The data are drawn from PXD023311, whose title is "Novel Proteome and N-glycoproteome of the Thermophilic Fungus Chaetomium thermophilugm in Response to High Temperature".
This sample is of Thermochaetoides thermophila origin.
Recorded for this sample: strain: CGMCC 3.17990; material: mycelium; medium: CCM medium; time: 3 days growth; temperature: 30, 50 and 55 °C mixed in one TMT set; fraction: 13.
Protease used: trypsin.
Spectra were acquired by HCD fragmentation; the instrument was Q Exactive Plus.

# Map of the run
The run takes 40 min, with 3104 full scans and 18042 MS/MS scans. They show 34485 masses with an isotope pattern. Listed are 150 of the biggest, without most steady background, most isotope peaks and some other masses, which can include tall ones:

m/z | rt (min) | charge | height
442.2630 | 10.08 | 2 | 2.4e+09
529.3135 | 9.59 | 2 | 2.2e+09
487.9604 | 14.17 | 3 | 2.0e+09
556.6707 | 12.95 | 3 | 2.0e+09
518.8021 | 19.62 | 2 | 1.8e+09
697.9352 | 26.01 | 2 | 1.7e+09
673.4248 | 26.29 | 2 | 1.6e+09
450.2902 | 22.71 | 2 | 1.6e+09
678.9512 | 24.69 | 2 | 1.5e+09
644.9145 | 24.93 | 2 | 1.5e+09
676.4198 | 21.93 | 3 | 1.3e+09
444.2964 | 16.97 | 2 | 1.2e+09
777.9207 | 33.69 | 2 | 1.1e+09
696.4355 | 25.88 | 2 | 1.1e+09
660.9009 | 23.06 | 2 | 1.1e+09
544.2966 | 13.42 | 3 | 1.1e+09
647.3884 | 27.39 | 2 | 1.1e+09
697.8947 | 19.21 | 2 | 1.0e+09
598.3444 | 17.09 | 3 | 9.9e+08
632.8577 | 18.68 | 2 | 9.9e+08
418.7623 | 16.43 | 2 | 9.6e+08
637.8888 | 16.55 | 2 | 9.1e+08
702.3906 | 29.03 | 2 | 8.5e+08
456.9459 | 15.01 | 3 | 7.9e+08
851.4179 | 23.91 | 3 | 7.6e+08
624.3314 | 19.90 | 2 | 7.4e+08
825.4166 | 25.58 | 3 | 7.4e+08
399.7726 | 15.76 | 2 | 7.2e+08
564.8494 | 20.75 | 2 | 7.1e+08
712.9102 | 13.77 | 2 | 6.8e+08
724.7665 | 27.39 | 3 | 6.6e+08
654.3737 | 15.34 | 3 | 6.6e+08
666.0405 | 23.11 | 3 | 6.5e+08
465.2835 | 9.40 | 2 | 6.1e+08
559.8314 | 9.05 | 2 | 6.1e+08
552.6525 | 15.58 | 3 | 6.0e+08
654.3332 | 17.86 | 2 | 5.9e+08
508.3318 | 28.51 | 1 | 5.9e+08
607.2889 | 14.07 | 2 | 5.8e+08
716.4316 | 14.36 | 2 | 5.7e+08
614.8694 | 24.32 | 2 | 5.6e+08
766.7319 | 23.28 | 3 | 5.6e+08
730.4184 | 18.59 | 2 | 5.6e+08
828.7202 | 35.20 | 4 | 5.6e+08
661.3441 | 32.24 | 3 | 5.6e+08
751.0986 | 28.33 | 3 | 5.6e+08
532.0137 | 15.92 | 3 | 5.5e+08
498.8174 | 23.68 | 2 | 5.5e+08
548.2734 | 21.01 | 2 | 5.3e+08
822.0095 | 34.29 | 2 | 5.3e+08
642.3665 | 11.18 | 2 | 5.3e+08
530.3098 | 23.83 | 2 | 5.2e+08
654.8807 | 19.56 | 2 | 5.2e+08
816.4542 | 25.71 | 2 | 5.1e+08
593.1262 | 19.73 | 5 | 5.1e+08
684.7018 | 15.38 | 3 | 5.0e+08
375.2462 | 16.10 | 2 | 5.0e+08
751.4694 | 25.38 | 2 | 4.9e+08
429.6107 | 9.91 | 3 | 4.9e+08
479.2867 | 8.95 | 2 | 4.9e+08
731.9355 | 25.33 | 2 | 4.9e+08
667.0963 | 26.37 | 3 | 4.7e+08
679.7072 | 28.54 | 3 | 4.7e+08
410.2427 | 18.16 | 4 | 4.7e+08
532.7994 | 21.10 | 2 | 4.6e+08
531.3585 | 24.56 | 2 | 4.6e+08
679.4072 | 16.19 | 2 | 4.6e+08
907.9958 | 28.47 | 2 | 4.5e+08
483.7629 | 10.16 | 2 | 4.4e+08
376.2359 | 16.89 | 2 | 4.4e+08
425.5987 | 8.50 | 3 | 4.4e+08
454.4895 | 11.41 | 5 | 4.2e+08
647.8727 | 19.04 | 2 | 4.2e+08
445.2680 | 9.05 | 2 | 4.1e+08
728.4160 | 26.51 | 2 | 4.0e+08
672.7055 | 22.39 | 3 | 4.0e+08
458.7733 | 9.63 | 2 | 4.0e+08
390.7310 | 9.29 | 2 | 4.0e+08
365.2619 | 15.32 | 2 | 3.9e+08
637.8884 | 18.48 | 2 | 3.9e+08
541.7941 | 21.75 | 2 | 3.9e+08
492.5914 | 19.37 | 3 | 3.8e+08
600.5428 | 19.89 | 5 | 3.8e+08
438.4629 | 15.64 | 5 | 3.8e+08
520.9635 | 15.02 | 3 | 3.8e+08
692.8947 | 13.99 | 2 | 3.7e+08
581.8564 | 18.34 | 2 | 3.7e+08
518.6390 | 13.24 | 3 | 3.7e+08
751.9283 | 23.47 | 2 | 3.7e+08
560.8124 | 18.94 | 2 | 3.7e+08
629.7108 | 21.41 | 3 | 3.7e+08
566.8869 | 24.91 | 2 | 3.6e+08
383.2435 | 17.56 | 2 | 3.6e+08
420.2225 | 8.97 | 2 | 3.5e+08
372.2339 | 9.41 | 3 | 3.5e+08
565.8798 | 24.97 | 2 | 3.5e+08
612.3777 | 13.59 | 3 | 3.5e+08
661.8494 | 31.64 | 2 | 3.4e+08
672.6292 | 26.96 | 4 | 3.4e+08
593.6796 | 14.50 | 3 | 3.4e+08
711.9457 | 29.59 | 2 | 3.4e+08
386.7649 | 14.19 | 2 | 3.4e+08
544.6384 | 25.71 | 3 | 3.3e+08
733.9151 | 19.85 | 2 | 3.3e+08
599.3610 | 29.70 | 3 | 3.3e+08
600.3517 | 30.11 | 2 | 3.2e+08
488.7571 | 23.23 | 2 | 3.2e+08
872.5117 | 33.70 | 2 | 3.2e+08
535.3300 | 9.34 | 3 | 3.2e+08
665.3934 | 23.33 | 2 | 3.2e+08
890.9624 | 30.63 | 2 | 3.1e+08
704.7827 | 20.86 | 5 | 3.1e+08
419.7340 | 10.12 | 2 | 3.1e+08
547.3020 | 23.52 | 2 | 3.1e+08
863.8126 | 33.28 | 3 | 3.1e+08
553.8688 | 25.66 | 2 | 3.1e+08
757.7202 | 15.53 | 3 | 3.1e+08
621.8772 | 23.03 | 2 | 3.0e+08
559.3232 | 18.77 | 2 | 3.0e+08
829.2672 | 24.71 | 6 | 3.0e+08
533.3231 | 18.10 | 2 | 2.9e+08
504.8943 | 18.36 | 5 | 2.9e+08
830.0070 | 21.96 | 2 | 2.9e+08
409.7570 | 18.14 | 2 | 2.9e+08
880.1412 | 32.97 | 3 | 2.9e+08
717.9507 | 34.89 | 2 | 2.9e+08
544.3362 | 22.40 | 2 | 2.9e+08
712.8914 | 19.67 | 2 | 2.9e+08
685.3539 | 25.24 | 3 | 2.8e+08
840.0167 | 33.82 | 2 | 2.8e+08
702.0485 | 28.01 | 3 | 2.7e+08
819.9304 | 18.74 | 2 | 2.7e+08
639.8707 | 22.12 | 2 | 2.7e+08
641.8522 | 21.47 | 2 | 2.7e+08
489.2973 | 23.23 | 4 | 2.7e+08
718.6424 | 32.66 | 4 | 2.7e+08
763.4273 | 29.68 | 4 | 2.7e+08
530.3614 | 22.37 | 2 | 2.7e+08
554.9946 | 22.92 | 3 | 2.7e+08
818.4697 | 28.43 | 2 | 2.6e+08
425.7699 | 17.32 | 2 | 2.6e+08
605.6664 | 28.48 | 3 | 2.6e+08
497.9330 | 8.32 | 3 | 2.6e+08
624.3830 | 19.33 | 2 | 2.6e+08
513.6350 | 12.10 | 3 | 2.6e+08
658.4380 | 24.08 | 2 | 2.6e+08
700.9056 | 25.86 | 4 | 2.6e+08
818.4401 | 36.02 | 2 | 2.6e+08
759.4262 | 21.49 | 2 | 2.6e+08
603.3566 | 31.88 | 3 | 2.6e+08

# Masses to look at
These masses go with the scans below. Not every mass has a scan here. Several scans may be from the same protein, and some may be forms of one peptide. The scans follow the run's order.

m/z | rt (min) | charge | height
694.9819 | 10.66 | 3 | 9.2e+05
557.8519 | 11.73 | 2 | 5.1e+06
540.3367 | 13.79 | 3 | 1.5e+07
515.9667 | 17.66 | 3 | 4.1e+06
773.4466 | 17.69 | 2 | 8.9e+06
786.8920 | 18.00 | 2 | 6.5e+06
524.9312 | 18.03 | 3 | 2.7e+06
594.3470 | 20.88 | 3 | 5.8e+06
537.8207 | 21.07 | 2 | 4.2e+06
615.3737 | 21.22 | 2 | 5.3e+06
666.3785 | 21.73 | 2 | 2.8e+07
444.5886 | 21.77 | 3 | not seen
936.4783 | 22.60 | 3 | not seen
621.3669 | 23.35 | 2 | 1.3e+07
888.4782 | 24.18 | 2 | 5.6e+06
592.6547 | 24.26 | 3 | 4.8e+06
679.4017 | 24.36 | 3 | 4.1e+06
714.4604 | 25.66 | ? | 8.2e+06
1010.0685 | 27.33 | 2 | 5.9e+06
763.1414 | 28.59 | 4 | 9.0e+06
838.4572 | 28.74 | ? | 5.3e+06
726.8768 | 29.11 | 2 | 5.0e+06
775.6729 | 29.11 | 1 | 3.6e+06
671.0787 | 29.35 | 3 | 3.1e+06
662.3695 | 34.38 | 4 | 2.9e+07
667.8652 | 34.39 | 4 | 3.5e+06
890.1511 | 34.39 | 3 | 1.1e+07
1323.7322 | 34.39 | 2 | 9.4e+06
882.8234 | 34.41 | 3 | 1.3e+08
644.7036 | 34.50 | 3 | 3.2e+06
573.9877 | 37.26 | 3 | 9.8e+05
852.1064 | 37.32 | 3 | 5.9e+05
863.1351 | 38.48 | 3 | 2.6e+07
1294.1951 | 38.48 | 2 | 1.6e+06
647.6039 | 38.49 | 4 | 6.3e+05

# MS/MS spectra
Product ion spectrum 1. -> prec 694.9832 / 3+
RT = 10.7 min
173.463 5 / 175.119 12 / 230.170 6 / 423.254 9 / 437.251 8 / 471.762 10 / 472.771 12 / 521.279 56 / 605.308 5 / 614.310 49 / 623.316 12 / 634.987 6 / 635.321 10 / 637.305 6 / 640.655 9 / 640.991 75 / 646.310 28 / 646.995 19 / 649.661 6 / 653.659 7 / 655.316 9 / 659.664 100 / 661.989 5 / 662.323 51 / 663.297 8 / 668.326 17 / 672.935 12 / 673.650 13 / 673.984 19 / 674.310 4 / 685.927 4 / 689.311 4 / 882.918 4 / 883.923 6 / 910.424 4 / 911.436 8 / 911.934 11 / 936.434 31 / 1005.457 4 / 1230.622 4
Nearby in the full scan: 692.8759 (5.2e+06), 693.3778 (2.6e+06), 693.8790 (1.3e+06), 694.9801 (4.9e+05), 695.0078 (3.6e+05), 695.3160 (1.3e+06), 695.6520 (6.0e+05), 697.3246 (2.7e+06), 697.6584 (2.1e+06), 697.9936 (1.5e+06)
Ranked matches: no reliable match

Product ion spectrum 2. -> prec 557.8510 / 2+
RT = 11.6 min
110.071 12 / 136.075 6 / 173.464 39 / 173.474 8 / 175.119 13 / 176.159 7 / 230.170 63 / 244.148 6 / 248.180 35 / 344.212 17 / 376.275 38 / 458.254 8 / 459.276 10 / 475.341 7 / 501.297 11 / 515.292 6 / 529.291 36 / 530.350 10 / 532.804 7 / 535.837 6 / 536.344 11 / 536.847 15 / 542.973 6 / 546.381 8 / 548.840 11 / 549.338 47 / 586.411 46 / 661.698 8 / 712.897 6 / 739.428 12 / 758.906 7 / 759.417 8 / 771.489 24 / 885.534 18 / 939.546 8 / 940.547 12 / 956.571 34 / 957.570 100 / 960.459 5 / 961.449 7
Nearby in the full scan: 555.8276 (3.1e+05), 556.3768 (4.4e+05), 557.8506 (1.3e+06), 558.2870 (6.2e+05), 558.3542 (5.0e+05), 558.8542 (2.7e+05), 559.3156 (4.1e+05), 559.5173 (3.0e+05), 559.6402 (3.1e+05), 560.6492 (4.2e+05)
Ranked matches:
1. (tmt)-NGGAPLK(tmt): 95%
Peak assignments: {"230.170": "tag ion", "344.212": "b1", "376.275": "y1", "458.254": "b3", "501.297": "a4", "529.291": "b4", "549.338": "parent-NH3^2", "586.411": "y3", "739.428": "b6", "771.489": "y6"}

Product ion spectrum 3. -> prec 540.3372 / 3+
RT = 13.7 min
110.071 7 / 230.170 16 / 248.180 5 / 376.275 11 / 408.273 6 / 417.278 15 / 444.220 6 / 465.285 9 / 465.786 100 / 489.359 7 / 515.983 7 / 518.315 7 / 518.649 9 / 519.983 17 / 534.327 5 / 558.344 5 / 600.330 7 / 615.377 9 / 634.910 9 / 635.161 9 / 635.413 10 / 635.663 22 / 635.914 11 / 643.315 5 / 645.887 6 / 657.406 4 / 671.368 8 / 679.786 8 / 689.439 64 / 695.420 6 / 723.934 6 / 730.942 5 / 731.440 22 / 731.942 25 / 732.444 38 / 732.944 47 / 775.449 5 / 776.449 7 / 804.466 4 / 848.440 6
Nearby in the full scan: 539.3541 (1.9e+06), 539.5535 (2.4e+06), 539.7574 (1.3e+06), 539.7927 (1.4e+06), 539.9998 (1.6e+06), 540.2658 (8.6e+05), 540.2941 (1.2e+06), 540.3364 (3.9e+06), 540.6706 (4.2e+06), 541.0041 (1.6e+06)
Ranked matches:
1. (tmt)-VK(tmt)EN(deam)AELK(tmt): 95%
Peak assignments: {"230.170": "tag ion", "376.275": "y1", "408.273": "b3^2", "465.786": "b4^2", "489.359": "y2", "645.887": "y7^2", "689.439": "y4", "804.466": "y5"}

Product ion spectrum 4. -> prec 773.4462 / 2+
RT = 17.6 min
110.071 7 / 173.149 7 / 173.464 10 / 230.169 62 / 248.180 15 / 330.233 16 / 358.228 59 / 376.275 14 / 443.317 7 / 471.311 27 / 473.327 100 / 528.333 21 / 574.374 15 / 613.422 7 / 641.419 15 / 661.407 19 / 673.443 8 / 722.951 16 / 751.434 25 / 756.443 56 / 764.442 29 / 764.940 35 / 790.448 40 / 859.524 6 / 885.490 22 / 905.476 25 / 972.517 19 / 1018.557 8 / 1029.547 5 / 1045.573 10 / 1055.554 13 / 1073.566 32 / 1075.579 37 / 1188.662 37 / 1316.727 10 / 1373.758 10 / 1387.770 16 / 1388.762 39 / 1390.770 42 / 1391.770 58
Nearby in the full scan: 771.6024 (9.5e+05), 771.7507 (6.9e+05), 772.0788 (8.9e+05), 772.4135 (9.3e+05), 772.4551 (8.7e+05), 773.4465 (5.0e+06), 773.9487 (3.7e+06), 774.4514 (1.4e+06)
Ranked matches:
1. (tmt)-QLGLDESTPK(tmt): 99%
Peak assignments: {"230.169": "tag ion", "330.233": "a1", "358.228": "b1", "376.275": "y1", "443.317": "a2", "471.311": "b2", "473.327": "y2", "528.333": "b3", "574.374": "y3", "613.422": "a4", "641.419": "b4", "661.407": "y4", "756.443": "b5", "764.442": "parent-H2O^2", "764.940": "parent-NH3^2", "790.448": "y5", "885.490": "b6", "905.476": "y6", "972.517": "b7", "1018.557": "y7", "1045.573": "a8", "1055.554": "b8-H2O", "1073.566": "b8", "1075.579": "y8", "1188.662": "y9"}

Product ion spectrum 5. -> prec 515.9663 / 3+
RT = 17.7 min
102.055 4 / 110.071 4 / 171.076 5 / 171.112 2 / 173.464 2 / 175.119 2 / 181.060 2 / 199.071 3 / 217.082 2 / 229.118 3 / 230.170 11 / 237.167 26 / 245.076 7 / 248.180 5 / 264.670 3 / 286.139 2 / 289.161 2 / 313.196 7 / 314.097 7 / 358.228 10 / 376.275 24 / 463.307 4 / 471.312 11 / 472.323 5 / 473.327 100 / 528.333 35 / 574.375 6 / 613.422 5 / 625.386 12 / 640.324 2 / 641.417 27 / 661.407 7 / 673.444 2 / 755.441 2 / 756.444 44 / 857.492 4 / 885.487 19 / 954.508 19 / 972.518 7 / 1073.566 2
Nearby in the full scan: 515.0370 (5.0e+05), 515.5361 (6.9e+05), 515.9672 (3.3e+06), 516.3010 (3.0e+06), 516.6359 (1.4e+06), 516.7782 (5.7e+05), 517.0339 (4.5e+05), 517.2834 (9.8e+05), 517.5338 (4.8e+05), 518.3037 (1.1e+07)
Same neutral mass as scan 4, in a different charge state and at about the same time. Recurring here: that scan's b5, b6, b7, b8, y1, y2, y3 and y4.
Ranked matches:
1. (tmt)-QLGLDESTPK(tmt): 99%
Peak assignments: {"102.055": "immonium E", "171.112": "int LG", "199.071": "int ES-H2O", "217.082": "int ES", "229.118": "int LD", "230.170": "tag ion", "237.167": "y2^2", "245.076": "int DE", "286.139": "int GLD", "358.228": "b1", "376.275": "y1", "471.312": "b2", "473.327": "y2", "528.333": "b3", "574.375": "y3", "613.422": "a4", "641.417": "b4", "661.407": "y4", "756.444": "b5", "857.492": "a6", "885.487": "b6", "954.508": "b7-H2O", "972.518": "b7", "1073.566": "b8"}

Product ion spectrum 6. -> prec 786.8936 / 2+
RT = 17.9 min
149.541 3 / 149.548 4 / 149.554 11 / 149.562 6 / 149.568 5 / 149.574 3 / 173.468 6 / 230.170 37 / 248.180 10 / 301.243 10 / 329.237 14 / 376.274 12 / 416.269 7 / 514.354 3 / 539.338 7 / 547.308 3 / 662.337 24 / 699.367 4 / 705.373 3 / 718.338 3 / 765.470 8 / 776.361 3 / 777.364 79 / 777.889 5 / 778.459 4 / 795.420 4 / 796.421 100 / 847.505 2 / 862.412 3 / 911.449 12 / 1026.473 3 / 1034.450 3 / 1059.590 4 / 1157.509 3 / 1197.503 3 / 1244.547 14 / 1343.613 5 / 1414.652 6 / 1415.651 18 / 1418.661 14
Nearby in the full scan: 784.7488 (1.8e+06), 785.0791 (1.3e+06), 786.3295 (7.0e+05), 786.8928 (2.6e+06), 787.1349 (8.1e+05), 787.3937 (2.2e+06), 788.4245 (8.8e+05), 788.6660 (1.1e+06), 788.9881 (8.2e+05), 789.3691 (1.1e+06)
Ranked matches:
1. (tmt)-VSMDDPC(cam)YK(tmt): 99%
Peak assignments: {"230.170": "tag ion", "301.243": "a1", "329.237": "b1", "376.274": "y1", "416.269": "b2", "539.338": "y2", "547.308": "b3", "662.337": "b4", "699.367": "y3", "777.364": "b5", "777.889": "parent-H2O^2", "796.421": "y4", "911.449": "y5", "1026.473": "y6", "1034.450": "b7", "1157.509": "y7", "1197.503": "b8", "1244.547": "y8"}

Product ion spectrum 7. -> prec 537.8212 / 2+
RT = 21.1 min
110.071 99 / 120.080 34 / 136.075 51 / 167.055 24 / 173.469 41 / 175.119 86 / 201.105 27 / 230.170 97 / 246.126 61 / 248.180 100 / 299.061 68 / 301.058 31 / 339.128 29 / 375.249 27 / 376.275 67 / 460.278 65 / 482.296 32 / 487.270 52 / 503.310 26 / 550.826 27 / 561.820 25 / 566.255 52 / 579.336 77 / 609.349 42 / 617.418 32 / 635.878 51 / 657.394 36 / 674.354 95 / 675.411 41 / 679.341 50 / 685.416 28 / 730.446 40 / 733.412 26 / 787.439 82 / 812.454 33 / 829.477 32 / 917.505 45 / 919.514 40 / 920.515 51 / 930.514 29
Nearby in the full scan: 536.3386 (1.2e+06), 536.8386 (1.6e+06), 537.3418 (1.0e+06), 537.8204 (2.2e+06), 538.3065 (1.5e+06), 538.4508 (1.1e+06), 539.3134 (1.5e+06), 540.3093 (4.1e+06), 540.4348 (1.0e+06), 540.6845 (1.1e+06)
Ranked matches:
1. (tmt)-TVEDILR: 45%
2. (tmt)-SLDEILR: 10%
Peak assignments for the leading candidate: {"175.119": "y1", "230.170": "tag ion", "674.354": "b4", "787.439": "b5"}

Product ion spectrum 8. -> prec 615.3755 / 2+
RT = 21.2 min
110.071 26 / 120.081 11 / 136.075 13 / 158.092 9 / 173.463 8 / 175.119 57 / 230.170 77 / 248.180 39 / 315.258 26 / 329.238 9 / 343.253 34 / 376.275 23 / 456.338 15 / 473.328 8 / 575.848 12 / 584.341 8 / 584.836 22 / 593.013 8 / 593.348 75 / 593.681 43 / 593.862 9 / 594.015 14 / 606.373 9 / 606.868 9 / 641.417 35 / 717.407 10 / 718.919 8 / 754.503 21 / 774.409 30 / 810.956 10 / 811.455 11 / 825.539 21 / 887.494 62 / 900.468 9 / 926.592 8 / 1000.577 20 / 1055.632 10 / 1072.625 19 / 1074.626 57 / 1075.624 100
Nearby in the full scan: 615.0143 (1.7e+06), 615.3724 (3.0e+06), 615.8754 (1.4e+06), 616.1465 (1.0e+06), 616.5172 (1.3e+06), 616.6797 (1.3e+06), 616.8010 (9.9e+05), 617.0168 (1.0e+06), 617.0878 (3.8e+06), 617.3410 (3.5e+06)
Ranked matches:
1. (tmt)-IIGQLATER: 99%
Peak assignments: {"158.092": "y1-NH3", "175.119": "y1", "230.170": "tag ion", "315.258": "a1", "343.253": "b1", "456.338": "b2", "606.373": "parent-H2O^2", "641.417": "b4", "754.503": "b5", "774.409": "y7", "825.539": "b6", "887.494": "y8", "926.592": "b7", "1055.632": "b8"}

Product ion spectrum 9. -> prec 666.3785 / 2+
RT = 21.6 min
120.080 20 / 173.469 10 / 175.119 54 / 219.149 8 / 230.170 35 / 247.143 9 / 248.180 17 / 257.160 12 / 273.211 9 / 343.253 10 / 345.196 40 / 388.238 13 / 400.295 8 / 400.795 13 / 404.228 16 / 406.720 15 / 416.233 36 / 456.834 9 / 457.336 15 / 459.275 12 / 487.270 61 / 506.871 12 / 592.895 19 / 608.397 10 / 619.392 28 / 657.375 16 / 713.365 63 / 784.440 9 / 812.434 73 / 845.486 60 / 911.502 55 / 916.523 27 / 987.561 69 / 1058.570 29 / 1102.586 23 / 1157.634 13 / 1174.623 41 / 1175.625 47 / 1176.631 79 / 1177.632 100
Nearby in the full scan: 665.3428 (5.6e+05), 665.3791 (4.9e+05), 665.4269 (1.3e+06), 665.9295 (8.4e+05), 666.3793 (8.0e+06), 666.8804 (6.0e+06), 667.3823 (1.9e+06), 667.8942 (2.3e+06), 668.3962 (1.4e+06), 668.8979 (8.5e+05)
Ranked matches:
1. (tmt)-DAAPEVVFVR: 99%
Peak assignments: {"120.080": "immonium F", "175.119": "y1", "219.149": "int VF-CO", "230.170": "tag ion", "247.143": "int VF", "257.160": "y2-NH3", "345.196": "b1", "388.238": "a2", "404.228": "y3-NH3", "416.233": "b2", "459.275": "a3", "487.270": "b3", "619.392": "y5", "657.375": "parent-H2O^2", "713.365": "b5", "784.440": "a6", "812.434": "b6", "845.486": "y7", "911.502": "b7", "916.523": "y8", "987.561": "y9", "1058.570": "b8", "1157.634": "b9"}

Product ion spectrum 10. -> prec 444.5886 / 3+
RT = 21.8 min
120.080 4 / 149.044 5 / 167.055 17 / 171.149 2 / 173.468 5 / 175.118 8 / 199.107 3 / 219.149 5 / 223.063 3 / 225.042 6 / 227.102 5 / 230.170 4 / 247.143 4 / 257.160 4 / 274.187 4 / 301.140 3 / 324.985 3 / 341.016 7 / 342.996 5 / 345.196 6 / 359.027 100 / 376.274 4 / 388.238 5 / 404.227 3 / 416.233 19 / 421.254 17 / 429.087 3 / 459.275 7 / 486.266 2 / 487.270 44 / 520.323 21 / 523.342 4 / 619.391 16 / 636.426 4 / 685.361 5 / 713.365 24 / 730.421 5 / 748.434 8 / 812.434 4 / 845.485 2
The same neutral mass as scan 9, in a different charge state and at about the same time. The peaks in common include scan 9's b1, b2, b3, b5, b6, y1, y5 and y7.
Ranked matches:
1. (tmt)-DAAPEVVFVR: 99%
Peak assignments: {"120.080": "immonium F", "175.118": "y1", "199.107": "int PE-CO", "219.149": "int VF-CO", "227.102": "int PE", "230.170": "tag ion", "247.143": "int VF", "257.160": "y2-NH3", "274.187": "y2", "345.196": "b1", "388.238": "a2", "404.227": "y3-NH3", "416.233": "b2", "421.254": "y3", "459.275": "a3", "487.270": "b3", "520.323": "y4", "619.391": "y5", "713.365": "b5", "730.421": "y6-H2O", "748.434": "y6", "812.434": "b6", "845.485": "y7"}

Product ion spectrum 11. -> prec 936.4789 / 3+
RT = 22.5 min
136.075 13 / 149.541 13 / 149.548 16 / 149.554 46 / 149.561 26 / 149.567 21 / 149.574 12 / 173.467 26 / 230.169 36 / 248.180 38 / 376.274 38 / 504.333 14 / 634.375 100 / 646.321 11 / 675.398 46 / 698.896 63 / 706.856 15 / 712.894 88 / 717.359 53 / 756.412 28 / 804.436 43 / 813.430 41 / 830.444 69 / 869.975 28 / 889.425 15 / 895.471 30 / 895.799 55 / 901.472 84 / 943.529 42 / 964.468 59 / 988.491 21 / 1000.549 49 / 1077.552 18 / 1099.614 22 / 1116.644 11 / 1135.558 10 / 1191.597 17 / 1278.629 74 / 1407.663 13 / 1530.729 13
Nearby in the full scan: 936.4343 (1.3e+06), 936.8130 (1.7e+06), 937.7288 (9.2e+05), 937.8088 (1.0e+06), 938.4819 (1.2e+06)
Ranked matches:
1. (tmt)-DASDIVLTDDN(deam)FASIVAAIEEGRR: 35%
2. (tmt)-DASDIVLTDDNFASIVAAIEEGRR picked at isotope +1: 5%
Peak assignments for the leading candidate: {"230.169": "tag ion", "646.321": "y5", "813.430": "y7-NH3", "830.444": "b6", "901.472": "y8", "943.529": "b7", "1000.549": "y9"}

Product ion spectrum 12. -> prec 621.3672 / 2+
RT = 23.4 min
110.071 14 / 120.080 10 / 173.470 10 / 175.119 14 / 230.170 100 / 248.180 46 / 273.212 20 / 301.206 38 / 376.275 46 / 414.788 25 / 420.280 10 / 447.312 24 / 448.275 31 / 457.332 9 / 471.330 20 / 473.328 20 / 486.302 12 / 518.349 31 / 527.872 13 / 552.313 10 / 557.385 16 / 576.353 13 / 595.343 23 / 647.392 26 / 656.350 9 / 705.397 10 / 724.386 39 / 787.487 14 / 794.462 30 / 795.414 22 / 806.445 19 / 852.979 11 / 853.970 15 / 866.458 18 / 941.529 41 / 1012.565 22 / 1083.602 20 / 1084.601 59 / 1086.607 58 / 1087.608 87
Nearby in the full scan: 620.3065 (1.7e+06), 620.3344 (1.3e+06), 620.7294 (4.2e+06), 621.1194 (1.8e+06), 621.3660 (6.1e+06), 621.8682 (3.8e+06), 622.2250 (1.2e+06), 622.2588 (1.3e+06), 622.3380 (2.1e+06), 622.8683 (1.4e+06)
Ranked matches:
1. (tmt)-AFFEAAK(tmt): 99%
Peak assignments: {"120.080": "immonium F", "230.170": "tag ion", "273.212": "a1", "301.206": "b1", "376.275": "y1", "420.280": "a2", "447.312": "y2", "448.275": "b2", "518.349": "y3", "595.343": "b3", "647.392": "y4", "724.386": "b4", "794.462": "y5", "866.458": "b6", "941.529": "y6"}

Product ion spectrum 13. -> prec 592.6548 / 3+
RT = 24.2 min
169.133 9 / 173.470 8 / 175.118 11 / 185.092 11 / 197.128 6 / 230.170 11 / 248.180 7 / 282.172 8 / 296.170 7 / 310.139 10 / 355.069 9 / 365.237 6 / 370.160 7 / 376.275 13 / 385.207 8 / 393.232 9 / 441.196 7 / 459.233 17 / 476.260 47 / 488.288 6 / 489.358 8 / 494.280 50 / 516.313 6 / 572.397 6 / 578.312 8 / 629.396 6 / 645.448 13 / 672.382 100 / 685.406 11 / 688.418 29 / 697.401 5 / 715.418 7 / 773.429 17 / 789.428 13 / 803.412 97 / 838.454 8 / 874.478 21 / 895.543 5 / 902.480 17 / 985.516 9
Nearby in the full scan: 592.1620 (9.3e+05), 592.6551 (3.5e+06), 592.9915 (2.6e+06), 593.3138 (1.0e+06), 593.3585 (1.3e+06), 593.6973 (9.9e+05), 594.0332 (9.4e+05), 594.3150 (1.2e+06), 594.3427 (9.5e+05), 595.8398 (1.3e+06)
Ranked matches:
1. (tmt)-YTPPDVTTPVPGFR: 99%
Peak assignments: {"169.133": "int PV-CO", "175.118": "y1", "197.128": "int PV", "230.170": "tag ion", "310.139": "int PPD", "365.237": "a1", "393.232": "b1", "459.233": "y4-NH3", "476.260": "y4", "494.280": "b2", "672.382": "y6", "773.429": "y7", "803.412": "b5", "874.478": "y8", "902.480": "b6", "985.516": "b7-H2O"}

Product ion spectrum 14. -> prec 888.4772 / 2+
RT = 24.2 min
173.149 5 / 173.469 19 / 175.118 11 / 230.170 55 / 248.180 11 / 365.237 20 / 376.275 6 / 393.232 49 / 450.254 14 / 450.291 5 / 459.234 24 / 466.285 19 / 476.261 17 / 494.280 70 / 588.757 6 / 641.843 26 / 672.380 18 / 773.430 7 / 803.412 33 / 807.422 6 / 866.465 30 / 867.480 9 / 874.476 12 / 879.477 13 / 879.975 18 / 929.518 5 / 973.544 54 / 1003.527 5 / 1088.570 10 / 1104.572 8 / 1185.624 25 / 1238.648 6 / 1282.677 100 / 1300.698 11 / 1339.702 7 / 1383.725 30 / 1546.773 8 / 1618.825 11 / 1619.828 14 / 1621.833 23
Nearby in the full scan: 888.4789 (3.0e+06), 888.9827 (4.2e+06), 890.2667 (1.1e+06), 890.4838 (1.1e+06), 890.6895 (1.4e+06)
Same neutral mass as scan 13, in a different charge state and at about the same time. The peaks in common include that scan's b1, b2, b5, y1, y4, y6, y7 and y8.
Ranked matches:
1. (tmt)-YTPPDVTTPVPGFR: 99%
Peak assignments: {"175.118": "y1", "230.170": "tag ion", "365.237": "a1", "393.232": "b1", "459.234": "y4-NH3", "466.285": "a2", "476.261": "y4", "494.280": "b2", "641.843": "y12^2", "672.380": "y6", "773.430": "y7", "803.412": "b5", "874.476": "y8", "879.477": "parent-H2O^2", "879.975": "parent-H2O^2+i", "973.544": "y9", "1003.527": "b7", "1088.570": "y10", "1104.572": "b8", "1185.624": "y11", "1282.677": "y12", "1300.698": "b10", "1383.725": "y13"}

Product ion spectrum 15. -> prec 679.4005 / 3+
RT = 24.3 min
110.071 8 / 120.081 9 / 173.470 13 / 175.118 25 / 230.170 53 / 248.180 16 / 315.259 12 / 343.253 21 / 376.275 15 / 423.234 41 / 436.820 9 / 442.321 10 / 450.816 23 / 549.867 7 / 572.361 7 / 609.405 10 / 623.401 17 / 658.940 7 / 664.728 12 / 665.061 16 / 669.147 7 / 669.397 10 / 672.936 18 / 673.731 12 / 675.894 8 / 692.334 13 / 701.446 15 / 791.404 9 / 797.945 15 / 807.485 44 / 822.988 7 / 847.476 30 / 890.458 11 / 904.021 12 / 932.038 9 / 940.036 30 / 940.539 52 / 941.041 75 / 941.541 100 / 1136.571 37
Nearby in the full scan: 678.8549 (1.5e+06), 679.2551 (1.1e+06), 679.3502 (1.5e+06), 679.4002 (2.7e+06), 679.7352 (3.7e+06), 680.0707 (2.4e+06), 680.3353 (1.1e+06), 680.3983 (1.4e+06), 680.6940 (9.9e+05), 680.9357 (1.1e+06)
Ranked matches:
1. (tmt)-IVTK(tmt)PTFVGPDFTR: 99%
Peak assignments: {"120.081": "immonium F", "175.118": "y1", "230.170": "tag ion", "315.259": "a1", "343.253": "b1", "423.234": "y3", "442.321": "b2", "450.816": "b4^2", "549.867": "b6^2", "623.401": "b7^2", "672.936": "b8^2", "673.731": "parent-NH3^3", "692.334": "y6", "701.446": "b9^2", "791.404": "y7", "797.945": "y12^2", "807.485": "b11^2", "847.476": "y13^2", "1136.571": "y10"}

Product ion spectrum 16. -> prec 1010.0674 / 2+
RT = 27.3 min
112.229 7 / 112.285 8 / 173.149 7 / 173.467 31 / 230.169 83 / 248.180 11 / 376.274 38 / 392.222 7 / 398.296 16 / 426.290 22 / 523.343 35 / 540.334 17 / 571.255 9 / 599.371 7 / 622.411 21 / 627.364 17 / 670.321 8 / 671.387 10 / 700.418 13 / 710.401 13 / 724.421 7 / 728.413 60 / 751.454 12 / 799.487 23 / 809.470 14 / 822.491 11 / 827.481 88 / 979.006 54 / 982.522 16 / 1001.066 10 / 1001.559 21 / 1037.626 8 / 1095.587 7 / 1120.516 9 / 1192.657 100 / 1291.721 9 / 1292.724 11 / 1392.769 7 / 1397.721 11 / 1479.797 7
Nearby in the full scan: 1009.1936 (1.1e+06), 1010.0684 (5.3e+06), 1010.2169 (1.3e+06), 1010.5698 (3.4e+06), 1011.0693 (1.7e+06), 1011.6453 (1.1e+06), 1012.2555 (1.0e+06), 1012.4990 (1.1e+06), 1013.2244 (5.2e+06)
Ranked matches: unknown

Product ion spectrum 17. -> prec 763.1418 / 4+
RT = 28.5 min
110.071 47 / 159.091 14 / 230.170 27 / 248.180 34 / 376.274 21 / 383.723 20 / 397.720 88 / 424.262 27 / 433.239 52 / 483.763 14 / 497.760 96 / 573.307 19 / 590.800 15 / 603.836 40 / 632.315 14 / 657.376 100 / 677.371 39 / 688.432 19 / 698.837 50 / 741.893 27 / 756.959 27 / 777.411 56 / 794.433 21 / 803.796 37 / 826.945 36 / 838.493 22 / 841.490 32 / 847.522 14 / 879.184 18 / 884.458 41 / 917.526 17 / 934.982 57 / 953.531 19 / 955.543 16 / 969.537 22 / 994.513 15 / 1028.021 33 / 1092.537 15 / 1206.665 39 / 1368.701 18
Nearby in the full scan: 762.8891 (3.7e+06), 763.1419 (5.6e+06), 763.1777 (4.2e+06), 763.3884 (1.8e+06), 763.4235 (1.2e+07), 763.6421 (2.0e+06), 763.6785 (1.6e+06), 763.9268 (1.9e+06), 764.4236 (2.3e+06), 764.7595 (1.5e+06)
Ranked matches:
1. (tmt)-VNVDHAEWTDVAEFPFDSDIK(tmt)R picked at isotope +1: 99%
Peak assignments: {"110.071": "immonium H", "159.091": "immonium W", "230.170": "tag ion", "397.720": "b5^2", "424.262": "y5^2", "433.239": "b6^2", "497.760": "b7^2", "590.800": "b8^2", "603.836": "y8^2", "632.315": "b9-H2O^2", "657.376": "b4", "677.371": "y9^2", "698.837": "b10^2", "741.893": "y10^2", "777.411": "y11^2", "794.433": "b5", "826.945": "y12^2", "847.522": "y5", "884.458": "y13^2", "934.982": "y14^2", "994.513": "b7", "1028.021": "y15^2", "1092.537": "y16^2", "1206.665": "y8"}

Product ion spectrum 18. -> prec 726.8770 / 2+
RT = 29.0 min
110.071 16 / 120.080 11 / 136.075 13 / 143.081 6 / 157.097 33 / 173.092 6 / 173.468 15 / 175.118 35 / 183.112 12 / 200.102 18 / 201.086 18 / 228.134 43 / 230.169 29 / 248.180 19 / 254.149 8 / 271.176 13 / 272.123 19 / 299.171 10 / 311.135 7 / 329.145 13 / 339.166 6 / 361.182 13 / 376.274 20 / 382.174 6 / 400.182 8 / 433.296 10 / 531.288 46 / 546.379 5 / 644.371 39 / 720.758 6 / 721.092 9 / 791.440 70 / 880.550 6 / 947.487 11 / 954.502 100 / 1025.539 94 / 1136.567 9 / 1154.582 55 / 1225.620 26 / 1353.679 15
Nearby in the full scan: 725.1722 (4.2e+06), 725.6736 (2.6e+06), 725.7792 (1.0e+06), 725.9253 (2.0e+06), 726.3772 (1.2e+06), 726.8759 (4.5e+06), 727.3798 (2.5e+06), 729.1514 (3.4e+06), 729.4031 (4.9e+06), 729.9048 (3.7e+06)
Ranked matches:
1. VGAAEAYFLGIADR: 99%
Peak assignments: {"120.080": "immonium F", "136.075": "immonium Y", "143.081": "int AA", "157.097": "b2", "173.092": "int AE-CO", "175.118": "y1", "200.102": "int GAA", "201.086": "int AE", "228.134": "b3", "271.176": "a4", "272.123": "int AAE", "299.171": "b4", "329.145": "int GAAE", "361.182": "y3", "382.174": "int AYF", "531.288": "y5", "644.371": "y6", "791.440": "y7", "954.502": "y8", "1025.539": "y9", "1136.567": "y10-H2O", "1154.582": "y10", "1225.620": "y11", "1353.679": "y13"}

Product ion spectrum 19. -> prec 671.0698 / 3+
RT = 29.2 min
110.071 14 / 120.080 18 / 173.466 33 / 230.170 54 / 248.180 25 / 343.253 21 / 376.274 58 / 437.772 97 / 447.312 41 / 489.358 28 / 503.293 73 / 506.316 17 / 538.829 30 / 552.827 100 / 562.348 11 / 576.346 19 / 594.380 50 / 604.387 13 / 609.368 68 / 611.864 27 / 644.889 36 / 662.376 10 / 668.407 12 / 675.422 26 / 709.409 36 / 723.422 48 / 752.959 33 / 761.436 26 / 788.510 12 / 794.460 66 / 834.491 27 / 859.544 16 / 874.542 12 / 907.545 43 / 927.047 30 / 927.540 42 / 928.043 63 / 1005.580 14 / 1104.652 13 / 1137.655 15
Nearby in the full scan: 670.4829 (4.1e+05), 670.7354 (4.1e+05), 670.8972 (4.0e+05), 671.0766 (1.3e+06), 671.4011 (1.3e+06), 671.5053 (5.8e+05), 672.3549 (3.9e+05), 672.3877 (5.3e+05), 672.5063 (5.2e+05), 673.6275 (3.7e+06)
Ranked matches:
1. (tmt)-K(tmt)TADMVLAEFAK(tmt): 90%
Peak assignments: {"120.080": "immonium F", "230.170": "tag ion", "376.274": "y1", "437.772": "b4^2", "447.312": "y2", "503.293": "b5^2", "552.827": "b6^2", "594.380": "y3", "609.368": "b7^2", "644.889": "b8^2", "709.409": "b9^2", "723.422": "y4", "794.460": "y5", "874.542": "b4", "907.545": "y6", "1005.580": "b5", "1104.652": "b6", "1137.655": "y8"}

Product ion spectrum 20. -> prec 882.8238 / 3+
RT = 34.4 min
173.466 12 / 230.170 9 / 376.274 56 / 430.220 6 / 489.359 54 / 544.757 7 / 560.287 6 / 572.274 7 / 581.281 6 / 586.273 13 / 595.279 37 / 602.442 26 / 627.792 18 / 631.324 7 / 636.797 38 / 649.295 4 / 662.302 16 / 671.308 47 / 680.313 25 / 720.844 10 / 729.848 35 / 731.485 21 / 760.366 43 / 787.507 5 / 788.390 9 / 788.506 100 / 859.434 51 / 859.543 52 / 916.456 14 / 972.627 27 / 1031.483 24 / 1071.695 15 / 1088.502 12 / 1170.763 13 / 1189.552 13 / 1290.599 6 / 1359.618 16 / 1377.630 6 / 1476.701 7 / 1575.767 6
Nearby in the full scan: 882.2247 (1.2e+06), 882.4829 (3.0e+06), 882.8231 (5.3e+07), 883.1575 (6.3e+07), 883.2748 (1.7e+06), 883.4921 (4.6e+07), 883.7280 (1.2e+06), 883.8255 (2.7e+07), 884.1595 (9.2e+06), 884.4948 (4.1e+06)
Ranked matches:
1. (tmt)-SQDAEVGDGTTSVVVLAGEILK(tmt): 99%
Peak assignments: {"230.170": "tag ion", "376.274": "y1", "489.359": "y2", "560.287": "b3", "602.442": "y3", "631.324": "b4", "731.485": "y4", "760.366": "b5", "788.506": "y5", "859.434": "b6", "859.543": "y6", "916.456": "b7", "972.627": "y7", "1031.483": "b8", "1071.695": "y8", "1088.502": "b9", "1170.763": "y9", "1189.552": "b10", "1290.599": "b11", "1359.618": "b12-H2O", "1377.630": "b12", "1476.701": "b13", "1575.767": "b14"}

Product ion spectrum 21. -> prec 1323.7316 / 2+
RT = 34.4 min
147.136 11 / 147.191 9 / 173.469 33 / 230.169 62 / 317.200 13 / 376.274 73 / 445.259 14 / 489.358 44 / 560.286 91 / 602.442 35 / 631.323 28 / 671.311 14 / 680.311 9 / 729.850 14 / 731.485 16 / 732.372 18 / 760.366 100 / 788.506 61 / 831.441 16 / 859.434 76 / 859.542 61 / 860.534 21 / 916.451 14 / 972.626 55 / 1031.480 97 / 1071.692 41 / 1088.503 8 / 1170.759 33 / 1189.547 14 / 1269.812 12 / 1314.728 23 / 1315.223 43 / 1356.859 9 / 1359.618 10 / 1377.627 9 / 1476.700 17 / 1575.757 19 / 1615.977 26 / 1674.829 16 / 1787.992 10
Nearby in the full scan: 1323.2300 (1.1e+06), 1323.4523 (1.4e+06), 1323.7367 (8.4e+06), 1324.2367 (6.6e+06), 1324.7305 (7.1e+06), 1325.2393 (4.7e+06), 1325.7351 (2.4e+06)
Same neutral mass as scan 20, in a different charge state and at about the same time. The peaks in common include scan 20's y2, y3, y4, y5, y6, y7, y8 and y9.
Ranked matches:
1. (tmt)-SQDAEVGDGTTSVVVLAGEILK(tmt): 99%
Peak assignments: {"230.169": "tag ion", "317.200": "b1", "376.274": "y1", "445.259": "b2", "489.358": "y2", "560.286": "b3", "602.442": "y3", "631.323": "b4", "731.485": "y4", "732.372": "a5", "760.366": "b5", "788.506": "y5", "831.441": "a6", "859.434": "b6", "859.542": "y6", "916.451": "b7", "972.626": "y7", "1031.480": "b8", "1071.692": "y8", "1088.503": "b9", "1170.759": "y9", "1189.547": "b10", "1314.728": "parent-H2O^2", "1315.223": "parent-NH3^2", "1356.859": "y11", "1359.618": "b12-H2O", "1377.627": "b12", "1476.700": "b13", "1575.757": "b14", "1615.977": "y14", "1674.829": "b15"}

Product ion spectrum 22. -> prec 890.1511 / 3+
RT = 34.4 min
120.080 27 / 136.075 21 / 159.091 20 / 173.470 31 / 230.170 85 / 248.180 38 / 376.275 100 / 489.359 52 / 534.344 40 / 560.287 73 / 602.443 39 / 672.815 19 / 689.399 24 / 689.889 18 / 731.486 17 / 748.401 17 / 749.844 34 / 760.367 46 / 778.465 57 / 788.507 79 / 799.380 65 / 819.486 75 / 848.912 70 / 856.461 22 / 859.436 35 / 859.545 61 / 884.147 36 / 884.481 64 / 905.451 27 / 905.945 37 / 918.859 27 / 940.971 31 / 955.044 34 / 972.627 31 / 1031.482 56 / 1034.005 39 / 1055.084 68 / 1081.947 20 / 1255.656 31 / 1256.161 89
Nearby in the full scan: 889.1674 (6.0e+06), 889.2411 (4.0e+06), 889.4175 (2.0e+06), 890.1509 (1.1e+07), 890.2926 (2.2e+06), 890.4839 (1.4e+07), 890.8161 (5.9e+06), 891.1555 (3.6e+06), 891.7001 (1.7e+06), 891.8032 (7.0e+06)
Ranked matches: no reliable match

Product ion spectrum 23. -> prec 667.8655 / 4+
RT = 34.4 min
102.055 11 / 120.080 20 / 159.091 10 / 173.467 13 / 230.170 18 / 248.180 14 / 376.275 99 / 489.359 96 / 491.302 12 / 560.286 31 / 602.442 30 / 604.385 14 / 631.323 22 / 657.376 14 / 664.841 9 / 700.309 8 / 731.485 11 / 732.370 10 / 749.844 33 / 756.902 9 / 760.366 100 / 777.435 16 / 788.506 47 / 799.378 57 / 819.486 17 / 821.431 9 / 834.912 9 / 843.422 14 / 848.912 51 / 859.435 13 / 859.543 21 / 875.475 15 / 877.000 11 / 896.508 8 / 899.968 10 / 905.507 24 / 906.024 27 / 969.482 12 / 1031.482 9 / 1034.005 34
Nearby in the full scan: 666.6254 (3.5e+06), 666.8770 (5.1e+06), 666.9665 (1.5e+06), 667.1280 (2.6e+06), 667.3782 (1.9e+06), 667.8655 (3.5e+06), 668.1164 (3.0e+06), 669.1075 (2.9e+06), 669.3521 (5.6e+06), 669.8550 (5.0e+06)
Ranked matches: no confident match

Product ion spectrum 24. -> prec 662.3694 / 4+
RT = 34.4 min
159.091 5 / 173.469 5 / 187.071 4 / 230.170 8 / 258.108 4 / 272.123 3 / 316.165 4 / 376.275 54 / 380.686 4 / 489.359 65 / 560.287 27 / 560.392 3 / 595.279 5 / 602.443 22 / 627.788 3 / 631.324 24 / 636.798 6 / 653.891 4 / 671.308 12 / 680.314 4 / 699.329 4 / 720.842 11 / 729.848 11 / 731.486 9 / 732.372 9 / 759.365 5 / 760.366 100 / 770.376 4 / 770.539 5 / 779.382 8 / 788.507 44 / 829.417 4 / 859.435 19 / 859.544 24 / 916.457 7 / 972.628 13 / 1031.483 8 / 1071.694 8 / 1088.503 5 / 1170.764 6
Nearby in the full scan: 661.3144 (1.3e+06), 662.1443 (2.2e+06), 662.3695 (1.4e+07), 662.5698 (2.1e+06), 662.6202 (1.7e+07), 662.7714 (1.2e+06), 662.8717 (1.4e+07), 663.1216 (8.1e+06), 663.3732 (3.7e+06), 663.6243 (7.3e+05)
Same neutral mass as scan 21, in a different charge state and at about the same time. Shared peaks include that scan's y2, y3, y4, y5, y6, y7, y8 and y9.
Ranked matches:
1. (tmt)-SQDAEVGDGTTSVVVLAGEILK(tmt): 99%
Peak assignments: {"187.071": "int DA", "230.170": "tag ion", "258.108": "int AGE", "272.123": "int VGD", "376.275": "y1", "489.359": "y2", "560.287": "b3", "602.443": "y3", "631.324": "b4", "731.486": "y4", "732.372": "a5", "760.366": "b5", "788.507": "y5", "859.435": "b6", "859.544": "y6", "916.457": "b7", "972.628": "y7", "1031.483": "b8", "1071.694": "y8", "1088.503": "b9", "1170.764": "y9"}

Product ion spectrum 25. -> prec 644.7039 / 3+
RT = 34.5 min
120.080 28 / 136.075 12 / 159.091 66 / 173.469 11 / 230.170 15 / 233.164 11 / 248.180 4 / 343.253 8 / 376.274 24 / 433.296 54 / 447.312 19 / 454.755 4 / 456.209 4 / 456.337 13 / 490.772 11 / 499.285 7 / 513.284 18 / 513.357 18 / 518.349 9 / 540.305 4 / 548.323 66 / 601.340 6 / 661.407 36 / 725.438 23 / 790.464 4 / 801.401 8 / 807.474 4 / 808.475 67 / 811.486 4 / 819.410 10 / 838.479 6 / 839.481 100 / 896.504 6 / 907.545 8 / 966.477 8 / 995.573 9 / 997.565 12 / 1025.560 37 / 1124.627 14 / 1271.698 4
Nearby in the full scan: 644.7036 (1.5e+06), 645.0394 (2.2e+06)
Ranked matches:
1. (tmt)-LLGPDNWVFLDGK(tmt): 99%
Peak assignments: {"120.080": "immonium F", "159.091": "immonium W", "230.170": "tag ion", "343.253": "b1", "376.274": "y1", "433.296": "y2", "456.337": "b2", "513.357": "b3", "548.323": "y3", "661.407": "y4", "725.438": "b5", "790.464": "y5-H2O", "808.475": "y5", "811.486": "a6", "839.481": "b6", "907.545": "y6", "997.565": "a7", "1025.560": "b7", "1124.627": "b8", "1271.698": "b9"}
Apparently also in the isolation window: (tmt)-LEEMSFPTEQLIEDYAAK(tmt) (4+), giving y2 447.312, y3 518.349, b3 601.340, b5 819.410, b6 966.477

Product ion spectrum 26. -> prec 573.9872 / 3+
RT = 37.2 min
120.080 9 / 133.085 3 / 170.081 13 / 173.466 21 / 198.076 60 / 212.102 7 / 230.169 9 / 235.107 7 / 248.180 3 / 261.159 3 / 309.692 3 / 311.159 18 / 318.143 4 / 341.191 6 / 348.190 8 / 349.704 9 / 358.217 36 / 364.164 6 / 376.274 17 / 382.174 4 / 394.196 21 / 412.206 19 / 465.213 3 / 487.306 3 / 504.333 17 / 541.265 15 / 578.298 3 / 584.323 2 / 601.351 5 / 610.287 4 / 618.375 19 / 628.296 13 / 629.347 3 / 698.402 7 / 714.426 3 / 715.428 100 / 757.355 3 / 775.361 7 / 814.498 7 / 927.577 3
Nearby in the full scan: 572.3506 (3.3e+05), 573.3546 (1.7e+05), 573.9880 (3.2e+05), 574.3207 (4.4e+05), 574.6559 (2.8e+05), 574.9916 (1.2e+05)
Ranked matches: unidentified

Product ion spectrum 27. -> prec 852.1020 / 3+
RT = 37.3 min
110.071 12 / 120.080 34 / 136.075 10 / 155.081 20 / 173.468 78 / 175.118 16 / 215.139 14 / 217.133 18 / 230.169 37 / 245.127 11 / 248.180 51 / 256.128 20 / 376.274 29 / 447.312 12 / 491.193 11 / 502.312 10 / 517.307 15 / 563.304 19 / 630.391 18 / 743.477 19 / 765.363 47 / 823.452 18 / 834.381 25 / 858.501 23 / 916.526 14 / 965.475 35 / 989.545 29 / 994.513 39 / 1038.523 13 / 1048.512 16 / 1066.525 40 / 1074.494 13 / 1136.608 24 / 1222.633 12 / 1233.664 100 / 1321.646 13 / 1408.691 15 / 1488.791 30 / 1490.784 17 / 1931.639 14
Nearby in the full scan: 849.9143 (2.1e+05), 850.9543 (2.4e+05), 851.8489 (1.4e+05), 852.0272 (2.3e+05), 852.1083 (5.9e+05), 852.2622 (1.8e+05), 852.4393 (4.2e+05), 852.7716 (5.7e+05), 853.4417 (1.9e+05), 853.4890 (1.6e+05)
Ranked matches:
1. (tmt)-AFDSN(deam)SITPGTPFMDILAASLR: 98%
Peak assignments: {"120.080": "immonium F", "155.081": "int PG", "175.118": "y1", "215.139": "int IT", "217.133": "int PF-CO", "230.169": "tag ion", "245.127": "int PF", "256.128": "int TPG", "491.193": "int PFMD", "517.307": "y5", "563.304": "b3", "630.391": "y6", "743.477": "y7", "765.363": "b5", "834.381": "b6-H2O", "858.501": "y8", "965.475": "b7", "989.545": "y9", "1038.523": "a8", "1048.512": "b8-H2O", "1066.525": "b8", "1136.608": "y10", "1233.664": "y11", "1321.646": "b11", "1488.791": "y14"}

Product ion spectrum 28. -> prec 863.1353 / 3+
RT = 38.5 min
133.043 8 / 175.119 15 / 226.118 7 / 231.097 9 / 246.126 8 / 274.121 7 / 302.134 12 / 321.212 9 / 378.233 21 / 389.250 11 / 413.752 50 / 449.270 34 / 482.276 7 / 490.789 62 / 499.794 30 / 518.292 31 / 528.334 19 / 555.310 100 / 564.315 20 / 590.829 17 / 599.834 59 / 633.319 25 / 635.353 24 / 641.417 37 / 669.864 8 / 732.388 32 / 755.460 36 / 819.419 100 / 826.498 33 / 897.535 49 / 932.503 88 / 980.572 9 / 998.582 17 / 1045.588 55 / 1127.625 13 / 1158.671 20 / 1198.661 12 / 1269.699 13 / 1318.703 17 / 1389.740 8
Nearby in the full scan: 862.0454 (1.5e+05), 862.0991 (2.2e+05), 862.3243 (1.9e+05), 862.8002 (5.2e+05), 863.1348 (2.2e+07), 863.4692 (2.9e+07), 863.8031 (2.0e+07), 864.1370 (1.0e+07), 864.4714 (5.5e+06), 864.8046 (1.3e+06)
Ranked matches:
1. (tmt)-INAINAATEAAC(cam)LILSVDETIR: 99%
Peak assignments: {"133.043": "immonium C(cam)", "175.119": "y1", "231.097": "int TE", "246.126": "int C(cam)L-CO", "274.121": "int C(cam)L", "302.134": "int ATE", "389.250": "y3", "518.292": "y4", "528.334": "b3", "633.319": "y5", "641.417": "b4", "732.388": "y6", "755.460": "b5", "819.419": "y7", "826.498": "b6", "897.535": "b7", "932.503": "y8", "980.572": "b8-H2O", "998.582": "b8", "1045.588": "y9", "1127.625": "b9", "1158.671": "y10", "1198.661": "b10", "1269.699": "b11", "1318.703": "y11", "1389.740": "y12"}

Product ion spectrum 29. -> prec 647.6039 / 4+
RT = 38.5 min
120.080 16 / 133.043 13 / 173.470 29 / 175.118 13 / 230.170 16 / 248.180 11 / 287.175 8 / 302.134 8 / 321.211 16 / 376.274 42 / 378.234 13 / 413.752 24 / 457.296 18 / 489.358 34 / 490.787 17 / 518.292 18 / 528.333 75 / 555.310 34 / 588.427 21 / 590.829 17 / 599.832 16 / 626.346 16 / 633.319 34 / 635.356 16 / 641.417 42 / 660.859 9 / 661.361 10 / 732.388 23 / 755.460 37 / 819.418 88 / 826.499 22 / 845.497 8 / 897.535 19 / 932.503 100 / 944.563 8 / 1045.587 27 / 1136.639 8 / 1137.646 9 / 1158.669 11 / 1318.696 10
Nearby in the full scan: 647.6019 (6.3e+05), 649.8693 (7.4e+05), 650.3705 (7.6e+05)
The same neutral mass as scan 28, in a different charge state and at about the same time. Recurring here: scan 28's y4, y5, y6, y7, y8, y9, y10 and y11.
Ranked matches:
1. (tmt)-INAINAATEAAC(cam)LILSVDETIR: 99%
Peak assignments: {"133.043": "immonium C(cam)", "175.118": "y1", "230.170": "tag ion", "302.134": "int ATE", "457.296": "b2", "518.292": "y4", "528.333": "b3", "633.319": "y5", "641.417": "b4", "732.388": "y6", "755.460": "b5", "819.418": "y7", "826.499": "b6", "897.535": "b7", "932.503": "y8", "1045.587": "y9", "1158.669": "y10", "1318.696": "y11"}

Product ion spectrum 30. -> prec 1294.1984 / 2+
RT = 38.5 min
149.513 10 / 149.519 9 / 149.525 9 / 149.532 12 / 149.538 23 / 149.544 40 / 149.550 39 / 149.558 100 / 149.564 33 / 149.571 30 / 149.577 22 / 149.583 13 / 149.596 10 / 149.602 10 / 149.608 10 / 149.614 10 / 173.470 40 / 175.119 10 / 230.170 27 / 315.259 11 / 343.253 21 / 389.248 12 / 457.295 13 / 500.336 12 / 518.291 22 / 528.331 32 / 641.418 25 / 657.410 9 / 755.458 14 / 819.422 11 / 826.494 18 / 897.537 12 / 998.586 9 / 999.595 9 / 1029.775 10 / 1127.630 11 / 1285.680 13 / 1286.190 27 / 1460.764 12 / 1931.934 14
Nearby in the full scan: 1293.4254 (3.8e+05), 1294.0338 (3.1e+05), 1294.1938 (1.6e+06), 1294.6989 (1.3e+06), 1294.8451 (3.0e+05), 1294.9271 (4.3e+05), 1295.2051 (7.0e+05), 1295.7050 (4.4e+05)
The same neutral mass as scan 28, in a different charge state and at about the same time. Shared peaks include scan 28's b6, b7, b8, b9, y1, y3, y4 and y7.
Ranked matches:
1. (tmt)-INAINAATEAAC(cam)LILSVDETIR: 99%
Peak assignments: {"175.119": "y1", "230.170": "tag ion", "315.259": "a1", "343.253": "b1", "389.248": "y3", "457.295": "b2", "500.336": "a3", "518.291": "y4", "528.331": "b3", "641.418": "b4", "755.458": "b5", "819.422": "y7", "826.494": "b6", "897.537": "b7", "998.586": "b8", "999.595": "b8+i", "1127.630": "b9", "1285.680": "parent-NH3^2", "1286.190": "parent-NH3^2+i", "1460.764": "y13"}

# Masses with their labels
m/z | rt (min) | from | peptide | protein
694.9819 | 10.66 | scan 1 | unknown | -
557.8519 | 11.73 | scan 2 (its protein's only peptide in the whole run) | (tmt)-NGGAPLK(tmt) | Reticulon-like protein (G0S8M4) (rests on one peptide)
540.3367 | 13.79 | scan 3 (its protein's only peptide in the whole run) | (tmt)-VK(tmt)EN(deam)AELK(tmt) | 60S ribosomal protein l21-like protein (G0S0Z3) (rests on one peptide)
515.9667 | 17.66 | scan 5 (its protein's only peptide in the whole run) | (tmt)-QLGLDESTPK(tmt) | Brix domain-containing protein (G0RXZ3) (rests on one peptide)
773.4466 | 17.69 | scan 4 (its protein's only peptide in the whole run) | (tmt)-QLGLDESTPK(tmt) | Brix domain-containing protein (G0RXZ3) (rests on one peptide)
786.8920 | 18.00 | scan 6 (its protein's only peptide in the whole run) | (tmt)-VSMDDPC(cam)YK(tmt) | Uncharacterized protein (G0S6J9) (rests on one peptide)
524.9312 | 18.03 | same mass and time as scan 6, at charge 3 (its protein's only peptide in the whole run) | (tmt)-VSMDDPC(cam)YK(tmt) | Uncharacterized protein (G0S6J9) (rests on one peptide)
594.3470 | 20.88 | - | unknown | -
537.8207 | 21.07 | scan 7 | (tmt)-TVEDILR (only a guess) | -
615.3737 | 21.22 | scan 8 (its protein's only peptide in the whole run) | (tmt)-IIGQLATER | Mitochondrial K+-H+ exchange-related-domain-containing protein (G0S3X0) (rests on one peptide)
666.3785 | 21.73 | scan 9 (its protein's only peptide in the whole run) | (tmt)-DAAPEVVFVR | NAD(P)-binding domain-containing protein (G0S4W4) (rests on one peptide)
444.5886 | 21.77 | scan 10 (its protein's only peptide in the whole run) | (tmt)-DAAPEVVFVR | NAD(P)-binding domain-containing protein (G0S4W4) (rests on one peptide)
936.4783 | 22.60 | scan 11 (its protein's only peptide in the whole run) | (tmt)-DASDIVLTDDN(deam)FASIVAAIEEGRR (only a guess) | P-type Na(+) transporter (G0SBC9), if the peptide is right (rests on one peptide)
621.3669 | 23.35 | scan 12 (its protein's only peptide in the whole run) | (tmt)-AFFEAAK(tmt) | Putative peroxisomal membrane protein (G0RYM3) (rests on one peptide)
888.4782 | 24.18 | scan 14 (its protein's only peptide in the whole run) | (tmt)-YTPPDVTTPVPGFR | Acyltransferase-like protein (G0SH23) (rests on one peptide)
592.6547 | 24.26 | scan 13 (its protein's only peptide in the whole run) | (tmt)-YTPPDVTTPVPGFR | Acyltransferase-like protein (G0SH23) (rests on one peptide)
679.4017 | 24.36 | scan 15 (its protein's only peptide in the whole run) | (tmt)-IVTK(tmt)PTFVGPDFTR | Ribosome biogenesis protein NSA2 homolog (G0S081) (rests on one peptide)
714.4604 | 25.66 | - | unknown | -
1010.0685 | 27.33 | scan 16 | unknown | -
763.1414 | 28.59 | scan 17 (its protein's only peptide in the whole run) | (tmt)-VNVDHAEWTDVAEFPFDSDIK(tmt)R picked at isotope +1 | P-type Na(+) transporter (G0SBC9) (rests on one peptide)
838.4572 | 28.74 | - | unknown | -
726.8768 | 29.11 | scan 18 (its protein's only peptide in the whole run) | VGAAEAYFLGIADR | Uncharacterized protein (G0S2X0) (rests on one peptide)
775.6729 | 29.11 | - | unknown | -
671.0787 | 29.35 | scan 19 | (tmt)-K(tmt)TADMVLAEFAK(tmt) | sterol 22-desaturase (G0S8G1)
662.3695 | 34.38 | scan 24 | (tmt)-SQDAEVGDGTTSVVVLAGEILK(tmt) | T-complex protein 1 subunit eta (G0S2X8)
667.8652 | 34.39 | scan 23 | unknown | -
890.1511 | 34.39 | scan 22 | unknown | -
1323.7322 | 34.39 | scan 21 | (tmt)-SQDAEVGDGTTSVVVLAGEILK(tmt) | T-complex protein 1 subunit eta (G0S2X8)
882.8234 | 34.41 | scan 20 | (tmt)-SQDAEVGDGTTSVVVLAGEILK(tmt) | T-complex protein 1 subunit eta (G0S2X8)
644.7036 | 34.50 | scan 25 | (tmt)-LLGPDNWVFLDGK(tmt) | sterol 22-desaturase (G0S8G1)
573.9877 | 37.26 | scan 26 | unknown | -
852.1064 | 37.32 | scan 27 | (tmt)-AFDSN(deam)SITPGTPFMDILAASLR | 5'-3' exoribonuclease (G0S058)
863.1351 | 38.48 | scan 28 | (tmt)-INAINAATEAAC(cam)LILSVDETIR | T-complex protein 1 subunit eta (G0S2X8)
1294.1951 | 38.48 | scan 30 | (tmt)-INAINAATEAAC(cam)LILSVDETIR | T-complex protein 1 subunit eta (G0S2X8)
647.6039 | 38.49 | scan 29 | (tmt)-INAINAATEAAC(cam)LILSVDETIR | T-complex protein 1 subunit eta (G0S2X8)

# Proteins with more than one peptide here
- Scans 19 and 25: 2 peptides of sterol 22-desaturase (CTHT_0029760, G0S8G1, Chaetomium thermophilum). These scans cover residues 143-155 and 264-275 of its 541 residues.
- Scans 20, 21, 24, 28, 29 and 30: 2 peptides of T-complex protein 1 subunit eta (CTHT_0018870, G0S2X8, Chaetomium thermophilum). These scans cover residues 110-131 and 524-545 of its 575 residues.